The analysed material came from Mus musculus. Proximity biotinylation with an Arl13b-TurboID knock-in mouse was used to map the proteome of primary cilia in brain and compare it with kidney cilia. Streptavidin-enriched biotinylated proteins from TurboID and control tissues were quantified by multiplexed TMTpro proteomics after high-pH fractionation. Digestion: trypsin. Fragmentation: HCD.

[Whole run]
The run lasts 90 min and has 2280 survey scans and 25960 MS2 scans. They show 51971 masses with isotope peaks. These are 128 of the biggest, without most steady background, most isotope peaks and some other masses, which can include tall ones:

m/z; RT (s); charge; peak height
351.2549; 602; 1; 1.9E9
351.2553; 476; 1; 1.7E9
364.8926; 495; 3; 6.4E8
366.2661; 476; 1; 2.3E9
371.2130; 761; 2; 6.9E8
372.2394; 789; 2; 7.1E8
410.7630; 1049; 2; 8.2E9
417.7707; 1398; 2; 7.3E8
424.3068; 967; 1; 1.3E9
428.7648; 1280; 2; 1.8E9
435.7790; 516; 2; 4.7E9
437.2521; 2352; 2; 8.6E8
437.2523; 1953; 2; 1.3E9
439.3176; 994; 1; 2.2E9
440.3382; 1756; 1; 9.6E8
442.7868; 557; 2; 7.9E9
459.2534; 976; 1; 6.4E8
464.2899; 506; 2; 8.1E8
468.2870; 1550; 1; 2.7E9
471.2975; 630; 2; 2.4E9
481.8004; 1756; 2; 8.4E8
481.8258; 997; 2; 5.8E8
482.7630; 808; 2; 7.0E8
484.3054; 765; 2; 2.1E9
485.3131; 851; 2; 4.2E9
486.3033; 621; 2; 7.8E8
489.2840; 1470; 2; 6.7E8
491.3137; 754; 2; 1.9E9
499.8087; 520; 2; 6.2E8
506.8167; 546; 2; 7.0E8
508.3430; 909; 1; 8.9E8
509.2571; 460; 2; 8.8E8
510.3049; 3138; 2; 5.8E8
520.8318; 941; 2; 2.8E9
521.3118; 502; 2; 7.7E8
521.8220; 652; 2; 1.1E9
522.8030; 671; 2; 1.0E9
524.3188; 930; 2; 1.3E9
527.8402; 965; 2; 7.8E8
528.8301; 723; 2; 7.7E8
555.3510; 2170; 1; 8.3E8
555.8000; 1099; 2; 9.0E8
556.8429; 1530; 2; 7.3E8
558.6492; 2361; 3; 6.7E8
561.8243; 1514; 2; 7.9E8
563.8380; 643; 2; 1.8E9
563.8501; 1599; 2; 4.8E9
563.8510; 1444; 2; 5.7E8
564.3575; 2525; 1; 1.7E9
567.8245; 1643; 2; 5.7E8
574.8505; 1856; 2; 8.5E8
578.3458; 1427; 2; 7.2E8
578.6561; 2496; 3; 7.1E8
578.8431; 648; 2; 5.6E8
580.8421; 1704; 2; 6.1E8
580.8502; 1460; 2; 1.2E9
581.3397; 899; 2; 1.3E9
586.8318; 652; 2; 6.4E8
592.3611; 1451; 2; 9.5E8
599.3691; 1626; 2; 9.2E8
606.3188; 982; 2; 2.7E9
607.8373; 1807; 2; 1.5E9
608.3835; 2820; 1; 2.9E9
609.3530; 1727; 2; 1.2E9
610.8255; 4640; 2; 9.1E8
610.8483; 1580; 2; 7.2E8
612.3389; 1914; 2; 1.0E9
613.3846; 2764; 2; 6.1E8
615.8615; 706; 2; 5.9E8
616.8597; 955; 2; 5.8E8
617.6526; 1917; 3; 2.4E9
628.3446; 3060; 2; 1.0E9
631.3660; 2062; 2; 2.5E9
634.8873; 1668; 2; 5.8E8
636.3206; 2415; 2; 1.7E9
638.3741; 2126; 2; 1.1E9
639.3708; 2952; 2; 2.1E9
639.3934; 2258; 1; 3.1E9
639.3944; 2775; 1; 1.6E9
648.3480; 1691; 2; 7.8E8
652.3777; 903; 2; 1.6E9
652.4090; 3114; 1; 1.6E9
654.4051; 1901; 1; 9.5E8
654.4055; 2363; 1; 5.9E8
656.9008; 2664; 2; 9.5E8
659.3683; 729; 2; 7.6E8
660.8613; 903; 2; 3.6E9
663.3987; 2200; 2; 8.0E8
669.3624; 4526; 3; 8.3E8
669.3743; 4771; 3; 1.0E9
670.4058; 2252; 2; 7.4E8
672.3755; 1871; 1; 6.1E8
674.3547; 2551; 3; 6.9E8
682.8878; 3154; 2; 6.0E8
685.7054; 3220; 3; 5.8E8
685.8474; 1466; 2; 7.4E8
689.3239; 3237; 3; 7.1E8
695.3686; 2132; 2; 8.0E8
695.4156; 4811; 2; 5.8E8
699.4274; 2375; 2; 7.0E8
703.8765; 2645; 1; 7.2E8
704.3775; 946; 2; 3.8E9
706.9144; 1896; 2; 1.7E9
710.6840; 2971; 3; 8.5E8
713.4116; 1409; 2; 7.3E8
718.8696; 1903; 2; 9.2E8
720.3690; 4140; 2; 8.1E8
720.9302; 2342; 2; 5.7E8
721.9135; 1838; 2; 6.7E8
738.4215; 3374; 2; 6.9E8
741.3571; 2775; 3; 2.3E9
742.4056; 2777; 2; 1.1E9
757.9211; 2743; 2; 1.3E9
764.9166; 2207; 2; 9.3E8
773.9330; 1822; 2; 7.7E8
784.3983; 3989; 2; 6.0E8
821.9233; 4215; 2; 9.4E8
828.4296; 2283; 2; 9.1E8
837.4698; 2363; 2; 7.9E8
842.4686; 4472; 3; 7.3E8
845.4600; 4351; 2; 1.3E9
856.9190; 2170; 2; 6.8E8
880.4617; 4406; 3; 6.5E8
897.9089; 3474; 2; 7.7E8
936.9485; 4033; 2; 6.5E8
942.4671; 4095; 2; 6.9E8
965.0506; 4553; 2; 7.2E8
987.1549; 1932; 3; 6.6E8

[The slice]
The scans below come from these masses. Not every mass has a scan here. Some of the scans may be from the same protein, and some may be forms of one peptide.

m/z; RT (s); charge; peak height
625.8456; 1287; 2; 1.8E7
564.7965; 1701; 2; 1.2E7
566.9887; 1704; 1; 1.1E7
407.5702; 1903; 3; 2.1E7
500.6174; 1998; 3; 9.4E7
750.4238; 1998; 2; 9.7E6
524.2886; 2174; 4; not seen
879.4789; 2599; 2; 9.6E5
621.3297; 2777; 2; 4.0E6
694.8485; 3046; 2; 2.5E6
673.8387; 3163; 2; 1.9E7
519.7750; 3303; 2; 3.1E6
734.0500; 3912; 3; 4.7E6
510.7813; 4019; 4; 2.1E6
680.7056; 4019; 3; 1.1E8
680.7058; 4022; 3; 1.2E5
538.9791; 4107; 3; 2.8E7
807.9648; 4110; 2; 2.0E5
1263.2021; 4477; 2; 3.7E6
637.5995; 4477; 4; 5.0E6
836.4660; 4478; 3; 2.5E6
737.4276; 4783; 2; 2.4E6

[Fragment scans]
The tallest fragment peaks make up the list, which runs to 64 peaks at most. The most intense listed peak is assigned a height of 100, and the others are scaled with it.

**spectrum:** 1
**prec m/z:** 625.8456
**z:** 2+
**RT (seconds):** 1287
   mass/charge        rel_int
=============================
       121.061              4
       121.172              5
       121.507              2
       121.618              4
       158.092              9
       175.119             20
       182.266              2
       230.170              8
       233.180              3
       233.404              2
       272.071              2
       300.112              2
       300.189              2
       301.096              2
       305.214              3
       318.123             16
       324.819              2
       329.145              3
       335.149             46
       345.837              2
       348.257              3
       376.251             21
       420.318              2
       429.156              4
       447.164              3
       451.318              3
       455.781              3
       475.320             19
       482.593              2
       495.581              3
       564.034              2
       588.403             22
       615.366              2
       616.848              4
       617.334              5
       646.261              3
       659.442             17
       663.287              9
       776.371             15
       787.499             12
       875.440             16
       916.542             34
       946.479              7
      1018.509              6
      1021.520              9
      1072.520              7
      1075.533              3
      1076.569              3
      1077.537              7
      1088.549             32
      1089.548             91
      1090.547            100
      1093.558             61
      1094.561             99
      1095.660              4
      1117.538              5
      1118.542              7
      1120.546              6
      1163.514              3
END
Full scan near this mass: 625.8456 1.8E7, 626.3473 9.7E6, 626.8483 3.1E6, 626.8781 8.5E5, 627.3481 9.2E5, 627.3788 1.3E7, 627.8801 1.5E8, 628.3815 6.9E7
Fragment ions: 175.12: y1, 335.15: y2, 663.29: y5, 776.37: y6, 875.44: y7, 376.25: b1, 475.32: b2, 588.40: b3, 659.44: b4, 787.50: b5, 916.54: b6, 1076.57: b7, 158.09: y1-NH3, 318.12: y2-NH3, 447.16: y3-NH3, 646.26: y5-NH3, 348.26: a1, 617.33: prec-NH3^2, 329.15: internal AQE, 305.21: cleaved tag
First choice: [TMTpro]-AVLAQEC[Carbamidomethyl]R
Certainty: 0.99
From: Unconventional myosin-VI (Myo6, Q64331)

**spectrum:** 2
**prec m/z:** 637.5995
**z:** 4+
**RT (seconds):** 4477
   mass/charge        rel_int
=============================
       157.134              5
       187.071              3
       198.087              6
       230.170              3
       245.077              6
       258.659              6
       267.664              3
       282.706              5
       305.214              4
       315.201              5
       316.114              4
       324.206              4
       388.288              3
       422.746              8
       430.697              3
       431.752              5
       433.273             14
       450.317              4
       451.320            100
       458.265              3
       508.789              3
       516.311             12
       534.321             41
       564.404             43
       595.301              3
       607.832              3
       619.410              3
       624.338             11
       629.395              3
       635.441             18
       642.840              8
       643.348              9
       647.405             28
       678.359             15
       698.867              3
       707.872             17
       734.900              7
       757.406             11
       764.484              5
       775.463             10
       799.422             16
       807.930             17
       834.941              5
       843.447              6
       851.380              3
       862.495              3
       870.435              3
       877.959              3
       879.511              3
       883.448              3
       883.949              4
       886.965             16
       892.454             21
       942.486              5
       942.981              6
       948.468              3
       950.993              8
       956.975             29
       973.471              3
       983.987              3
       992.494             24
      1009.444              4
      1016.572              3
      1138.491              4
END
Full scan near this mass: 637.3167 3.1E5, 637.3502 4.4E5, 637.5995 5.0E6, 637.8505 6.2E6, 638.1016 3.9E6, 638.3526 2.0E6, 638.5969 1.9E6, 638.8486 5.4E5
Fragment ions: no assignments
First choice: unknown

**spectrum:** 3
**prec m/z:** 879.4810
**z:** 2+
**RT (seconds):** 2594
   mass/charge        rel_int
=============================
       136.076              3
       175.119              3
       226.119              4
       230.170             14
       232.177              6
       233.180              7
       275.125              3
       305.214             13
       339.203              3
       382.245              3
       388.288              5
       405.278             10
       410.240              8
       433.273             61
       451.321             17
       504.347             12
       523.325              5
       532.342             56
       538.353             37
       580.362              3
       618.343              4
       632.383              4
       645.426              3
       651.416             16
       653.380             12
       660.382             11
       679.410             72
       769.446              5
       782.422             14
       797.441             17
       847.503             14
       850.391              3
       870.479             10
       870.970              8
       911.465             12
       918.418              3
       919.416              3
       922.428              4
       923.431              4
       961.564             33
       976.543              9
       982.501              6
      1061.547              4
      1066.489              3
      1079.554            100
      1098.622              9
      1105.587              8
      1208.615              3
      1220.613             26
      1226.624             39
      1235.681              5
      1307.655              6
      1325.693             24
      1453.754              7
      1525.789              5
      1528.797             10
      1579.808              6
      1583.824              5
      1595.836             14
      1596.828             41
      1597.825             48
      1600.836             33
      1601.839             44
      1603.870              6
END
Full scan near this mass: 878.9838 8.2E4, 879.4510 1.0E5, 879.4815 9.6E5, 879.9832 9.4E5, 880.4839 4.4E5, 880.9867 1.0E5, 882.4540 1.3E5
Fragment ions: 451.32: y1, 538.35: y2, 653.38: y3, 782.42: y4, 911.47: y5, 982.50: y6, 1079.55: y7, 1226.62: y8, 1325.69: y9, 433.27: b1, 532.34: b2, 679.41: b3, 847.50: b5, 976.54: b6, 1105.59: b7, 1220.61: b8, 1307.66: b9, 1061.55: y7-H2O, 1208.62: y8-H2O, 405.28: a1, 504.35: a2, 651.42: a3, 870.48: prec-H2O^2, 870.97: prec-NH3^2, 305.21: cleaved tag
First choice: [TMTpro]-QVFPAEEDSK[TMTpro]
Certainty: 0.99
From: Unconventional myosin-VI (Myo6, Q64331)

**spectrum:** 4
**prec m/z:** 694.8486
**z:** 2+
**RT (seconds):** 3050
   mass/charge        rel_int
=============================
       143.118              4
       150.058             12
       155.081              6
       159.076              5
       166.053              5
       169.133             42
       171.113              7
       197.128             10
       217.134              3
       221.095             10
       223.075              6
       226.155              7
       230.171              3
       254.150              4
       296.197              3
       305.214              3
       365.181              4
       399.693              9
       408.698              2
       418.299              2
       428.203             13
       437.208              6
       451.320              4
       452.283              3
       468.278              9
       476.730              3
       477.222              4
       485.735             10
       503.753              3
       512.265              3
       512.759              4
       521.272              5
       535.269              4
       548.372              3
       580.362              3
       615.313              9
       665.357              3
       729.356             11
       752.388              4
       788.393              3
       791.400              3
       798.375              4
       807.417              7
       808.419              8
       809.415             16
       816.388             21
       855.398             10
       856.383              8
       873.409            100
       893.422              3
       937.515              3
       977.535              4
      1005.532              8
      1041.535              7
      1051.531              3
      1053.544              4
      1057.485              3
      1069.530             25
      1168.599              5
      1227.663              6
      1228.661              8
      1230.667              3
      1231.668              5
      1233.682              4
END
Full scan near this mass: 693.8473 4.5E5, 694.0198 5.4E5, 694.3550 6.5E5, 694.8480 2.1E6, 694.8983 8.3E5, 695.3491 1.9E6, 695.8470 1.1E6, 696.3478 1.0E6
Fragment ions: 150.06: y1, 221.10: y2, 468.28: b1, 615.31: b2, 729.36: b3, 816.39: b4, 873.41: b5, 1069.53: b7, 1168.60: b8, 665.36: b3-CH4SO, 752.39: b4-CH4SO, 798.38: b4-H2O, 809.42: b5-CH4SO, 855.40: b5-H2O, 856.38: b5-NH3, 1005.53: b7-CH4SO, 788.39: a4, 1041.54: a7, 143.12: internal VA-CO, 155.08: internal GP, 169.13: internal PV-CO, 171.11: internal VA, 197.13: internal PV, 254.15: internal GPV, 296.20: internal PVV, 305.21: cleaved tag
First choice: [TMTpro]-YM[Oxidation]NSGPVVAM
Certainty: 0.99
From: Nucleoside diphosphate kinase (Nme1nme2, E9PZF0)

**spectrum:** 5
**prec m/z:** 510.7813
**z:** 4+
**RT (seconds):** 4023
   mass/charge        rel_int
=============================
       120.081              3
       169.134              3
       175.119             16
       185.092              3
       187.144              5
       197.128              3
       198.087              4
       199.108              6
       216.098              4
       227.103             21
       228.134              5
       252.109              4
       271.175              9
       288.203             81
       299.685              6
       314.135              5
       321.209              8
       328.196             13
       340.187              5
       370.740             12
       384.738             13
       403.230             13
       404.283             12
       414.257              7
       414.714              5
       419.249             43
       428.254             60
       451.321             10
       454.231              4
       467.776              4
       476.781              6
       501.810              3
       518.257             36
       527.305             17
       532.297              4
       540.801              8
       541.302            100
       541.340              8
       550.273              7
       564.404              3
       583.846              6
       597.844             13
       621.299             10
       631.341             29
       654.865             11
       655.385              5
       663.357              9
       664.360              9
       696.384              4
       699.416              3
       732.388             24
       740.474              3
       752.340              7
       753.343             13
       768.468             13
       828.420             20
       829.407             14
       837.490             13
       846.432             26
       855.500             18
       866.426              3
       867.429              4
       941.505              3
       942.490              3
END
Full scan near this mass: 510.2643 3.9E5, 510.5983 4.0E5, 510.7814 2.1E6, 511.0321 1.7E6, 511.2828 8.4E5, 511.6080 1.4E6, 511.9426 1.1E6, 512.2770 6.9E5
Fragment ions: 175.12: y1, 288.20: y2, 403.23: y3, 518.26: y4, 631.34: y5, 732.39: y6, 846.43: y7, 404.28: b1, 541.34: b2, 271.18: b2^2, 299.69: b3^2, 655.39: b4, 328.20: b4^2, 768.47: b5, 384.74: b5^2, 855.50: b6, 428.25: b6^2, 476.78: b7^2, 541.30: b8^2, 597.84: b9^2, 654.87: b10^2, 828.42: y7-H2O, 829.41: y7-NH3, 414.71: y7-H2O^2, 941.51: y8-H2O, 942.49: y8-NH3, 837.49: b6-H2O, 419.25: b6-H2O^2, 467.78: b7-H2O^2, 532.30: b8-H2O^2, 696.38: b11-H2O^2, 740.47: a5, 185.09: internal SP, 198.09: internal NT-H2O, 199.11: internal PE-CO, 216.10: internal NT, 227.10: internal PE, 228.13: internal IN, 252.11: internal HGG, 314.14: internal SPE, 340.19: internal PEI, 454.23: internal PEIN
First choice: [TMTpro]-VHGGLSPEINTLDDIR
Certainty: 0.99
From: Protein phosphatase 3 catalytic subunit alpha (Ppp3ca, P63328)

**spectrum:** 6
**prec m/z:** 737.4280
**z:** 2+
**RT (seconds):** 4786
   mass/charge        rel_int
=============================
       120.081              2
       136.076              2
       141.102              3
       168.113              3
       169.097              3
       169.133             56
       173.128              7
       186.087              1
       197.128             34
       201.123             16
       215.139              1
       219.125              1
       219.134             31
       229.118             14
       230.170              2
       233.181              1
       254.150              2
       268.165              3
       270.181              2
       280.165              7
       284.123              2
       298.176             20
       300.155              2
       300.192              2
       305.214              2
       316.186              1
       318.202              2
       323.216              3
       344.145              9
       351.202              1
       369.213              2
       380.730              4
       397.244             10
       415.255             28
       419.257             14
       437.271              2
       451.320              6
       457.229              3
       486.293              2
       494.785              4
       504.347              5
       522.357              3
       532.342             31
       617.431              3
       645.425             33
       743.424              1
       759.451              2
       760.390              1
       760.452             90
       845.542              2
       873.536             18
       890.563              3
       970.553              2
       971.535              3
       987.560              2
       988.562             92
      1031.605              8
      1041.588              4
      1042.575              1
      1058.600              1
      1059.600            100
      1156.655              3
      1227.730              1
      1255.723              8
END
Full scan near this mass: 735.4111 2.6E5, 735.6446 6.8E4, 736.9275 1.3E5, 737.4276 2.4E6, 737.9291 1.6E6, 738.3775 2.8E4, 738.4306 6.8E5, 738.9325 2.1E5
Fragment ions: 219.13: y2, 318.20: y3, 415.26: y4, 486.29: y5, 419.26: b1, 532.34: b2, 645.43: b3, 760.45: b4, 873.54: b5, 988.56: b6, 1059.60: b7, 1156.66: b8, 1255.72: b9, 201.12: y2-H2O, 300.19: y3-H2O, 397.24: y4-H2O, 743.42: b4-NH3, 970.55: b6-H2O, 971.54: b6-NH3, 1041.59: b7-H2O, 1042.58: b7-NH3, 504.35: a2, 617.43: a3, 845.54: a5, 1031.61: a7, 1227.73: a9, 141.10: internal AP-CO, 169.10: internal AP, 169.13: internal PV-CO, 197.13: internal PV, 229.12: internal LD, 268.17: internal APV, 280.17: internal PVT-H2O, 284.12: internal DAP, 298.18: internal PVT, 300.16: internal IDA, 344.15: internal DID, 369.21: internal APVT, 457.23: internal LDID, 305.21: cleaved tag
First choice: [TMTpro]-NLLDIDAPVTV
Certainty: 0.99
From: Protein phosphatase 3 catalytic subunit alpha (Ppp3ca, P63328)

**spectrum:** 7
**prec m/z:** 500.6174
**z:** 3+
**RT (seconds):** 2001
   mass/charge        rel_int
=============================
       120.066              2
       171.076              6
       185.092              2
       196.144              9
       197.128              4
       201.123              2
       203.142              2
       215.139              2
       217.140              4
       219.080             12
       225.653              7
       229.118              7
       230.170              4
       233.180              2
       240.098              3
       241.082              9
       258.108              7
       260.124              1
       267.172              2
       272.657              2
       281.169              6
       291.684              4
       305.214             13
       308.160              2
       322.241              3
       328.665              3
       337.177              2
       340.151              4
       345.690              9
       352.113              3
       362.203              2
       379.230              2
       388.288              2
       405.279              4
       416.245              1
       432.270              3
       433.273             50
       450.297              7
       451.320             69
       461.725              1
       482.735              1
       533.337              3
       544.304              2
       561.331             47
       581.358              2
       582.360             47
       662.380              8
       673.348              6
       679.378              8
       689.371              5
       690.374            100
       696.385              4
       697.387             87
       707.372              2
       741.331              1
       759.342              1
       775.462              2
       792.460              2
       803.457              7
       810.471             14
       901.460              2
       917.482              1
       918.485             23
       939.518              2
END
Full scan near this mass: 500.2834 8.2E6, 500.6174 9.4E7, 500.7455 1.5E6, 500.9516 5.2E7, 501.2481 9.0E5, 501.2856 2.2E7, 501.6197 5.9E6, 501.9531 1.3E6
Fragment ions: 451.32: y1, 582.36: y2, 291.68: y2^2, 697.39: y3, 810.47: y4, 939.52: y5, 433.27: b1, 561.33: b2, 690.37: b3, 803.46: b4, 918.49: b5, 679.38: y3-H2O, 792.46: y4-H2O, 544.30: b2-NH3, 673.35: b3-NH3, 901.46: b5-NH3, 405.28: a1, 533.34: a2, 662.38: a3, 775.46: a4, 201.12: internal ID-CO, 229.12: internal ID, 240.10: internal QE-H2O, 258.11: internal QE, 305.21: cleaved tag
First choice: [TMTpro]-QQEIDMK[TMTpro]
Certainty: 0.99
From: Unconventional myosin-VI (Myo6, Q64331)

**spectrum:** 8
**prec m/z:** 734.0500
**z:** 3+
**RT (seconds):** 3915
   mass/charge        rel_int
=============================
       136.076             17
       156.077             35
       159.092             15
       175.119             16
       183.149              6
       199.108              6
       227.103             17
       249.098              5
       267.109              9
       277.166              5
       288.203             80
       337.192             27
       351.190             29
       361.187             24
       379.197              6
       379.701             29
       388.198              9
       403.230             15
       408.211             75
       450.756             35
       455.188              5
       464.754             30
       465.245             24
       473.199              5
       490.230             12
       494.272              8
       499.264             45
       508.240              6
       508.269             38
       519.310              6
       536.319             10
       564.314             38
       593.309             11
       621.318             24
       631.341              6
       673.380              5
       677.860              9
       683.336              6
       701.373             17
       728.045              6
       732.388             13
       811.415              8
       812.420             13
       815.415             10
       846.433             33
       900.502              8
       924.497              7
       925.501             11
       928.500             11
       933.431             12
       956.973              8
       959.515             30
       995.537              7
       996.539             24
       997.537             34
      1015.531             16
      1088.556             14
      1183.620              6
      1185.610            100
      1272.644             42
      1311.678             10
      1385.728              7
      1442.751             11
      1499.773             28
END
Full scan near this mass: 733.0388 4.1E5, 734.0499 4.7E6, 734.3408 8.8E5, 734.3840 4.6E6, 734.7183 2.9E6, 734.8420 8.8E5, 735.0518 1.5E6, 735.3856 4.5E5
Compared with scan 5, this peptide measures about 160.03 Da heavier. Recurring here: that scan's y1, y2, y3, y5, y6 and y7. Moved by the same mass, divided by the ion's charge: that scan's b1 to 564.31 (b2 here), b2 to 701.37 (b3 here), b2^2 to 351.19 (b3^2 here), b3^2 to 379.70 (b4^2 here), b4 to 815.42 (b5 here).
Fragment ions: 175.12: y1, 288.20: y2, 403.23: y3, 631.34: y5, 732.39: y6, 846.43: y7, 959.52: y8, 1088.56: y9, 1185.61: y10, 593.31: y10^2, 1272.64: y11, 1385.73: y12, 1442.75: y13, 1499.77: y14, 465.25: b1, 564.31: b2, 701.37: b3, 351.19: b3^2, 379.70: b4^2, 815.42: b5, 408.21: b5^2, 928.50: b6, 464.75: b6^2, 1015.53: b7, 508.27: b7^2, 621.32: b9^2, 677.86: b10^2, 956.97: b15^2, 499.26: b7-H2O^2, 536.32: a2, 673.38: a3, 900.50: a6, 728.05: prec-H2O^3, 199.11: internal PE-CO, 227.10: internal PE
First choice: [TMTpro]-C[Carbamidomethyl]VHGGLSPEINTLDDIR
Certainty: 0.99
From: Protein phosphatase 3 catalytic subunit alpha (Ppp3ca, P63328)

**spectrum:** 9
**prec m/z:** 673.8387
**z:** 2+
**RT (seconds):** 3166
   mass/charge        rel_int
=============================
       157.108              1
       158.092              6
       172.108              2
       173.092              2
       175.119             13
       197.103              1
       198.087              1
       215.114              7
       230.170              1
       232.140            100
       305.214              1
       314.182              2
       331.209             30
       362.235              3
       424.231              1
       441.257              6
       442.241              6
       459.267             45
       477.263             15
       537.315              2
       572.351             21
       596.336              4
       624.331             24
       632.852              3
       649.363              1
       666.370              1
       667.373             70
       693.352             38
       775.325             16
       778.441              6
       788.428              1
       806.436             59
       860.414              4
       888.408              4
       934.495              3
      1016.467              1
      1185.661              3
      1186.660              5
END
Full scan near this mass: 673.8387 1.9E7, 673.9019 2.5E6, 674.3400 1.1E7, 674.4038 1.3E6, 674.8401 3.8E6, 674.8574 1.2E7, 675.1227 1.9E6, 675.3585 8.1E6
Fragment ions: 175.12: y1, 232.14: y2, 331.21: y3, 459.27: y4, 572.35: y5, 362.24: b1, 477.26: b2, 624.33: b3, 775.33: b4, 888.41: b5, 1016.47: b6, 157.11: y1-H2O, 158.09: y1-NH3, 215.11: y2-NH3, 314.18: y3-NH3, 441.26: y4-H2O, 442.24: y4-NH3, 596.34: a3, 860.41: a5, 305.21: cleaved tag
First choice: [TMTpro]-GDFC[Trioxidation]IQVGR
Certainty: 0.90
From: Nucleoside diphosphate kinase (Nme1nme2, E9PZF0) (or a close relative)

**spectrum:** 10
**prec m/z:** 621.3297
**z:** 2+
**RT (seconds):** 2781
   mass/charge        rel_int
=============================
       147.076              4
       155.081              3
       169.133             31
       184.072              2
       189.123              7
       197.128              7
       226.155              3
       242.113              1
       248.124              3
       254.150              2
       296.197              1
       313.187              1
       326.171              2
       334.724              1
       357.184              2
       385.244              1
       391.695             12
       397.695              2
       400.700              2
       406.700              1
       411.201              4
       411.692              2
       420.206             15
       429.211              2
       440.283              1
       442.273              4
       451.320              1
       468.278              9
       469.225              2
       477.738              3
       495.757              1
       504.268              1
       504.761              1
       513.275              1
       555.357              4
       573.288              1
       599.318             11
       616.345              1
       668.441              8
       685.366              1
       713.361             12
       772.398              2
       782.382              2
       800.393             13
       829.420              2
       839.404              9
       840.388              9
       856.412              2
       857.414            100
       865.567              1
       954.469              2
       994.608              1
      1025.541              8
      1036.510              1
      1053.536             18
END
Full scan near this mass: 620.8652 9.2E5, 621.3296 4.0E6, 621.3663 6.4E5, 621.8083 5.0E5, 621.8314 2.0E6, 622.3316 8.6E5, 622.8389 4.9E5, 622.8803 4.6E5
Fragment ions: 189.12: y2, 385.24: y4, 468.28: b1, 599.32: b2, 713.36: b3, 800.39: b4, 857.41: b5, 954.47: b6, 1053.54: b7, 782.38: b4-H2O, 839.40: b5-H2O, 840.39: b5-NH3, 1036.51: b7-NH3, 440.28: a1, 685.37: a3, 772.40: a4, 829.42: a5, 1025.54: a7, 155.08: internal GP, 169.13: internal PV-CO, 197.13: internal PV, 242.11: internal SGP, 254.15: internal GPV, 296.20: internal PVV
First choice: [TMTpro]-YMNSGPVVA
Certainty: 0.99
From: Nucleoside diphosphate kinase (Nme1nme2, E9PZF0)

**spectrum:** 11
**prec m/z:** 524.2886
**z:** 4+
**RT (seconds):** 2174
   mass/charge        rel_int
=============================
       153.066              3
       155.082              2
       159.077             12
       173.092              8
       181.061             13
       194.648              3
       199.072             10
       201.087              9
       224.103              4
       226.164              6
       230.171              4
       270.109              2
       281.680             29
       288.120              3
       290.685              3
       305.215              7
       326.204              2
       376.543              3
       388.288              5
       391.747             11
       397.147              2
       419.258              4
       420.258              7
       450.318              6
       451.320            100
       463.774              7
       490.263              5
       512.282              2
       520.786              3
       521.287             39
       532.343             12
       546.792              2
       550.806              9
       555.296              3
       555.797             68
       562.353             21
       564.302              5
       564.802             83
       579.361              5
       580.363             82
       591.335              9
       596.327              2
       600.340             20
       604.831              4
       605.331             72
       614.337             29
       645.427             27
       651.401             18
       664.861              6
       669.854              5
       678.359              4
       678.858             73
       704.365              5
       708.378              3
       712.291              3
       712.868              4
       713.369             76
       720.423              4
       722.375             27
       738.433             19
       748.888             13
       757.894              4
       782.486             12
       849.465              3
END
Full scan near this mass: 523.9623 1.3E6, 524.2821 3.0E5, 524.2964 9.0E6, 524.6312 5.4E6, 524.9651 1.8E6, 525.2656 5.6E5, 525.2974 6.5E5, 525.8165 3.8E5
Fragment ions: 451.32: y1, 226.16: y1^2, 580.36: y2, 290.69: y2^2, 651.40: y3, 326.20: y3^2, 738.43: y4, 419.26: b1, 532.34: b2, 645.43: b3, 782.49: b4, 391.75: b4^2, 420.26: b5^2, 463.77: b6^2, 521.29: b7^2, 564.80: b8^2, 614.34: b9^2, 678.86: b10^2, 722.38: b11^2, 757.89: b12^2, 562.35: y2-H2O, 281.68: y2-H2O^2, 720.42: y4-H2O, 849.47: y5-H2O, 512.28: b7-H2O^2, 555.80: b8-H2O^2, 605.33: b9-H2O^2, 669.85: b10-H2O^2, 713.37: b11-H2O^2, 748.89: b12-H2O^2, 159.08: internal SA, 173.09: internal AE-CO, 201.09: internal AE, 270.11: internal ESA-H2O, 288.12: internal ESA, 397.15: internal HGSD, 305.22: cleaved tag
First choice: [TMTpro]-NIIHGSDSVESAEK[TMTpro]
Certainty: 0.99
From: Nucleoside diphosphate kinase (Nme1nme2, E9PZF0)

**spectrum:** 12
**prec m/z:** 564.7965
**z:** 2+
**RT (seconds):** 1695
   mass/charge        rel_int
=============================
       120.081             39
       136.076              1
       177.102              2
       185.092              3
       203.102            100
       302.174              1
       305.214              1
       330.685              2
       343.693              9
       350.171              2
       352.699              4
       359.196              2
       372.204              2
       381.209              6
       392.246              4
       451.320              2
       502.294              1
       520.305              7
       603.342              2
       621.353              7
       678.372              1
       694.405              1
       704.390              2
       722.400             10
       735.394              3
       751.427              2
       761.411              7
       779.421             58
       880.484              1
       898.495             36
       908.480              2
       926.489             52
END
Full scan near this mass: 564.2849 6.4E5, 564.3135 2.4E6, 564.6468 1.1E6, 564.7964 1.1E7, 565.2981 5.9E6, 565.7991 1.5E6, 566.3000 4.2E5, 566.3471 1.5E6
Fragment ions: 203.10: y2, 350.17: y3, 392.25: b1, 520.31: b2, 621.35: b3, 722.40: b4, 779.42: b5, 926.49: b6, 185.09: y2-H2O, 502.29: b2-H2O, 603.34: b3-H2O, 704.39: b4-H2O, 761.41: b5-H2O, 908.48: b6-H2O, 694.41: a4, 751.43: a5, 898.50: a6, 120.08: immonium F, 305.21: cleaved tag
First choice: [TMTpro]-SQTTGFPS
Certainty: 0.99
From: Protein phosphatase 3 catalytic subunit alpha (Ppp3ca, P63328) (or a close relative)

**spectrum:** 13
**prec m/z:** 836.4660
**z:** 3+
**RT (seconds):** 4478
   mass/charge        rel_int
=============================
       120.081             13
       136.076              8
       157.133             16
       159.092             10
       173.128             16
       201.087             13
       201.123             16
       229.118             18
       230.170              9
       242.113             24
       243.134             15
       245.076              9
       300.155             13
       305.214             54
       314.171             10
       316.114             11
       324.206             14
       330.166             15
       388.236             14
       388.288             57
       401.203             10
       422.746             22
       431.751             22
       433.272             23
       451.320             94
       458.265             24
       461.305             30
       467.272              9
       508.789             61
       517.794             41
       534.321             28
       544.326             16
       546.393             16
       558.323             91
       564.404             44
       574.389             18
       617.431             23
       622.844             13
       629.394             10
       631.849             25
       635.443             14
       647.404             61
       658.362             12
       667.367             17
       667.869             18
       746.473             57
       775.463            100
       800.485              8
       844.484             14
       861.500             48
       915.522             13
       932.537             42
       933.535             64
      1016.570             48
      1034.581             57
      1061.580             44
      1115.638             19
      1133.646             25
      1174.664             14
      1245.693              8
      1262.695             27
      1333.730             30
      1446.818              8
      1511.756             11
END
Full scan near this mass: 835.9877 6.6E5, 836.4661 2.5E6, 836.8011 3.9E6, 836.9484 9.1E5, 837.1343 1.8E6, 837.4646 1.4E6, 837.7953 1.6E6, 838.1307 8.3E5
Fragment ions: 451.32: y1, 564.40: y2, 635.44: y3, 746.47: y4, 861.50: y5, 932.54: y6, 1061.58: y7, 1174.66: y8, 1245.69: y9, 433.27: b1, 534.32: b2, 647.40: b3, 775.46: b4, 933.54: b6, 1034.58: b7, 1133.65: b8, 1262.70: b9, 1333.73: b10, 1446.82: b11, 546.39: y2-H2O, 617.43: y3-H2O, 629.39: b3-H2O, 844.48: b5-H2O, 915.52: b6-H2O, 1016.57: b7-H2O, 1115.64: b8-H2O, 173.13: internal TV-CO, 201.09: internal EA, 201.12: internal TV, 229.12: internal VE, 243.13: internal IE, 300.16: internal VEA, 314.17: internal EAI, 316.11: internal EAD, 330.17: internal TVE, 401.20: internal ATVE, 305.21: cleaved tag
First choice: [TMTpro]-QTLQSATVEAIEADE[Dehydrated]AIK[TMTpro]
Certainty: 0.85
Other contenders: anything else (prob. 0.15)
From: Protein phosphatase 3 catalytic subunit alpha (Ppp3ca, P63328)

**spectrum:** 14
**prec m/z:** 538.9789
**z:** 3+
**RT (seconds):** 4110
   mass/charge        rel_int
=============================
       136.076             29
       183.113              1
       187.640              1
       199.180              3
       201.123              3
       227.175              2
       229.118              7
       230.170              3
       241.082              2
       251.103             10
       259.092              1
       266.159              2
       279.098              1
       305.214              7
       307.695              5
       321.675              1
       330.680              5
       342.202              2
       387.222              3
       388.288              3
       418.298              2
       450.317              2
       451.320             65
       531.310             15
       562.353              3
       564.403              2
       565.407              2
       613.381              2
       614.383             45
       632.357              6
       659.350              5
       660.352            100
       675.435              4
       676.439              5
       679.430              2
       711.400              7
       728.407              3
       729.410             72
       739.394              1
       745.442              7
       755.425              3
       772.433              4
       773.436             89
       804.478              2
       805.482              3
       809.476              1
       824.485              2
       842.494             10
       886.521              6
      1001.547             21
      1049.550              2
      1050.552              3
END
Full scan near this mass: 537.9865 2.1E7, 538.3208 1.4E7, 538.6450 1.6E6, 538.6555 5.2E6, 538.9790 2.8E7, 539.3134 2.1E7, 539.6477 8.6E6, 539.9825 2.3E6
Fragment ions: 451.32: y1, 614.38: y2, 307.70: y2^2, 729.41: y3, 842.49: y4, 531.31: b2, 660.35: b3, 773.44: b4, 886.52: b5, 1001.55: b6, 711.40: y3-H2O, 824.49: y4-H2O, 755.43: b4-H2O, 632.36: a3, 745.44: a4, 199.18: internal LI-CO, 201.12: internal ID-CO, 227.18: internal LI, 229.12: internal ID, 241.08: internal EE-H2O, 251.10: internal DY-CO, 259.09: internal EE, 279.10: internal DY, 342.20: internal LID, 136.08: immonium Y, 305.21: cleaved tag
First choice: [TMTpro]-PEELIDYK[TMTpro]
Certainty: 0.99
From: Nucleoside diphosphate kinase (Nme1nme2, E9PZF0)

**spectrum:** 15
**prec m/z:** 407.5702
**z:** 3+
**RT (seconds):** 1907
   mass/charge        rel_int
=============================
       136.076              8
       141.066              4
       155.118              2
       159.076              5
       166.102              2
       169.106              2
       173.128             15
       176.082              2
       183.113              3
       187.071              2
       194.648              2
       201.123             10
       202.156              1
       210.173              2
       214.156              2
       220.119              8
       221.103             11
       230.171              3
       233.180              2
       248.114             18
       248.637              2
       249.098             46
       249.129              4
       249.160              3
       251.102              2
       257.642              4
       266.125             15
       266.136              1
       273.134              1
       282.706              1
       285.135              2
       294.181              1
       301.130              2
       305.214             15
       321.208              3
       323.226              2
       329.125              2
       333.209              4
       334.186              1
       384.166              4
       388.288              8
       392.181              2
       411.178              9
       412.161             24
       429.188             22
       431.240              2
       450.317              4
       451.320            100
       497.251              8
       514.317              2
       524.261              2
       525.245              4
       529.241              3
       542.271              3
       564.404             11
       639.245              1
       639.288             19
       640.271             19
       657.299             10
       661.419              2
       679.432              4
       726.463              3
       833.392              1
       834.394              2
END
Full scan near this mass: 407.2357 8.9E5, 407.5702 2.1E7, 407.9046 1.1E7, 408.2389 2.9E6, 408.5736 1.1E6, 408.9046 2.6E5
Fragment ions: 451.32: y1, 564.40: y2, 282.71: y2^2, 679.43: y3, 266.13: b2, 429.19: b3, 542.27: b4, 657.30: b5, 661.42: y3-H2O, 248.11: b2-H2O, 249.10: b2-NH3, 411.18: b3-H2O, 412.16: b3-NH3, 524.26: b4-H2O, 525.25: b4-NH3, 639.29: b5-H2O, 640.27: b5-NH3, 273.13: internal HY-CO, 301.13: internal HY, 392.18: internal YID, 529.24: internal HYID, 136.08: immonium Y, 305.21: cleaved tag
First choice: QHYIDLK[TMTpro]
Certainty: 0.98
From: Nucleoside diphosphate kinase (Nme1nme2, E9PZF0)

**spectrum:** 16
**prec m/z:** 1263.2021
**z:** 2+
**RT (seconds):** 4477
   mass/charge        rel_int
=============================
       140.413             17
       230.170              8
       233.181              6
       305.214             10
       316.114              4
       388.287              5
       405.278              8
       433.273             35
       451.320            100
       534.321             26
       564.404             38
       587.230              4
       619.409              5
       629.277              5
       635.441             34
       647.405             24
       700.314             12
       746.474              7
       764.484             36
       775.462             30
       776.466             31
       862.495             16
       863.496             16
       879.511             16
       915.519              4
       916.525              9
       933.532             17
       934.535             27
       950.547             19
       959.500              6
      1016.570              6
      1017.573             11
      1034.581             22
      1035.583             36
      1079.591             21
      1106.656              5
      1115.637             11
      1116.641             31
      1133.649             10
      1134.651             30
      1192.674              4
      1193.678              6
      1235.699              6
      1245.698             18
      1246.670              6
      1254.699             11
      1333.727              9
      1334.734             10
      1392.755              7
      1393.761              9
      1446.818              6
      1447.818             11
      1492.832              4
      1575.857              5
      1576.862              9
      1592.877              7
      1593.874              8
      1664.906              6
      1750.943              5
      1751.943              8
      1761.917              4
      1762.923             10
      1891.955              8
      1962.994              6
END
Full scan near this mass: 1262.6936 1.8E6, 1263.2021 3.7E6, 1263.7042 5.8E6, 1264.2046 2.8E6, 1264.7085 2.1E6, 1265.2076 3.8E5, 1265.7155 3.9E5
Relative to scan 13, the neutral mass is about 18.01 Da heavier. Recurring here: scan 13's b6, b7, b8, b10, b11, y1, y2 and y3. Shifted by that mass: scan 13's y4 to 764.48, y5 to 879.51, y6 to 950.55, y7 to 1079.59, y8 to 1192.67.
Fragment ions: 451.32: y1, 564.40: y2, 635.44: y3, 764.48: y4, 879.51: y5, 950.55: y6, 1079.59: y7, 1192.67: y8, 1392.76: y10, 1592.88: y12, 1750.94: y14, 433.27: b1, 534.32: b2, 647.41: b3, 775.46: b4, 862.50: b5, 933.53: b6, 1034.58: b7, 1133.65: b8, 1333.73: b10, 1446.82: b11, 1575.86: b12, 1761.92: b14, 746.47: y4-H2O, 1245.70: y9-H2O, 915.52: b6-H2O, 1016.57: b7-H2O, 1115.64: b8-H2O, 405.28: a1, 619.41: a3, 1254.70: prec-NH3^2, 316.11: internal EAD, 305.21: cleaved tag, 863.50: b5 M+1, 1334.73: b10 M+1, 1393.76: y10 M+1, 1576.86: b12 M+1, 1593.87: y12 M+1, 1751.94: y14 M+1
First choice: [TMTpro]-QTLQSATVEAIEADEAIK[TMTpro]
Certainty: 0.99
From: Protein phosphatase 3 catalytic subunit alpha (Ppp3ca, P63328)

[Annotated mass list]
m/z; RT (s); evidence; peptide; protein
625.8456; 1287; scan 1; [TMTpro]-AVLAQEC[Carbamidomethyl]R; Myo6
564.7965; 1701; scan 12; [TMTpro]-SQTTGFPS; Ppp3ca (or a close relative)
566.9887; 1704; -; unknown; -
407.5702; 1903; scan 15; QHYIDLK[TMTpro]; Nme1nme2
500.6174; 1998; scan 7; [TMTpro]-QQEIDMK[TMTpro]; Myo6
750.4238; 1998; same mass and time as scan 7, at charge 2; [TMTpro]-QQEIDMK[TMTpro]; Myo6
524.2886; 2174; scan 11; [TMTpro]-NIIHGSDSVESAEK[TMTpro]; Nme1nme2
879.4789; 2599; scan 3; [TMTpro]-QVFPAEEDSK[TMTpro]; Myo6
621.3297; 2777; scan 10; [TMTpro]-YMNSGPVVA; Nme1nme2
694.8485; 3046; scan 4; [TMTpro]-YM[Oxidation]NSGPVVAM; Nme1nme2
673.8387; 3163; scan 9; [TMTpro]-GDFC[Trioxidation]IQVGR; Nme1nme2 (or a close relative)
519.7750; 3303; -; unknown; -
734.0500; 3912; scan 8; [TMTpro]-C[Carbamidomethyl]VHGGLSPEINTLDDIR; Ppp3ca
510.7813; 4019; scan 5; [TMTpro]-VHGGLSPEINTLDDIR; Ppp3ca
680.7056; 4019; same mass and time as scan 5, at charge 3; [TMTpro]-VHGGLSPEINTLDDIR; Ppp3ca
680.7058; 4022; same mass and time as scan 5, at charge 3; [TMTpro]-VHGGLSPEINTLDDIR; Ppp3ca
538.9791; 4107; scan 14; [TMTpro]-PEELIDYK[TMTpro]; Nme1nme2
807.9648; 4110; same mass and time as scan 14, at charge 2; [TMTpro]-PEELIDYK[TMTpro]; Nme1nme2
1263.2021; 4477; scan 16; [TMTpro]-QTLQSATVEAIEADEAIK[TMTpro]; Ppp3ca
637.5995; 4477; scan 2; unknown; -
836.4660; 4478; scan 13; [TMTpro]-QTLQSATVEAIEADE[Dehydrated]AIK[TMTpro]; Ppp3ca
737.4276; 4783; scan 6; [TMTpro]-NLLDIDAPVTV; Ppp3ca

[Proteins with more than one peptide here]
- Scans 1, 3 and 7: 3 peptides of Unconventional myosin-VI (Myo6, Q64331). These scans cover residues 47-56, 1001-1008 and 1136-1142 of its 1262 residues.
- Scans 4, 9, 10, 11, 14 and 15: 6 peptides of Nucleoside diphosphate kinase (Nme1nme2, E9PZF0). These scans cover residues 106-114, 165-171, 182-191, 230-243 and 251-258 of its 267 residues. 1 of the peptides could also come from a close relative.
- Scans 5, 6, 8, 12, 13 and 16: 5 peptides of Protein phosphatase 3 catalytic subunit alpha (Ppp3ca, P63328). These scans cover residues 77-87, 197-213, 294-301 and 442-459 of its 521 residues. 1 of the peptides could also come from a close relative.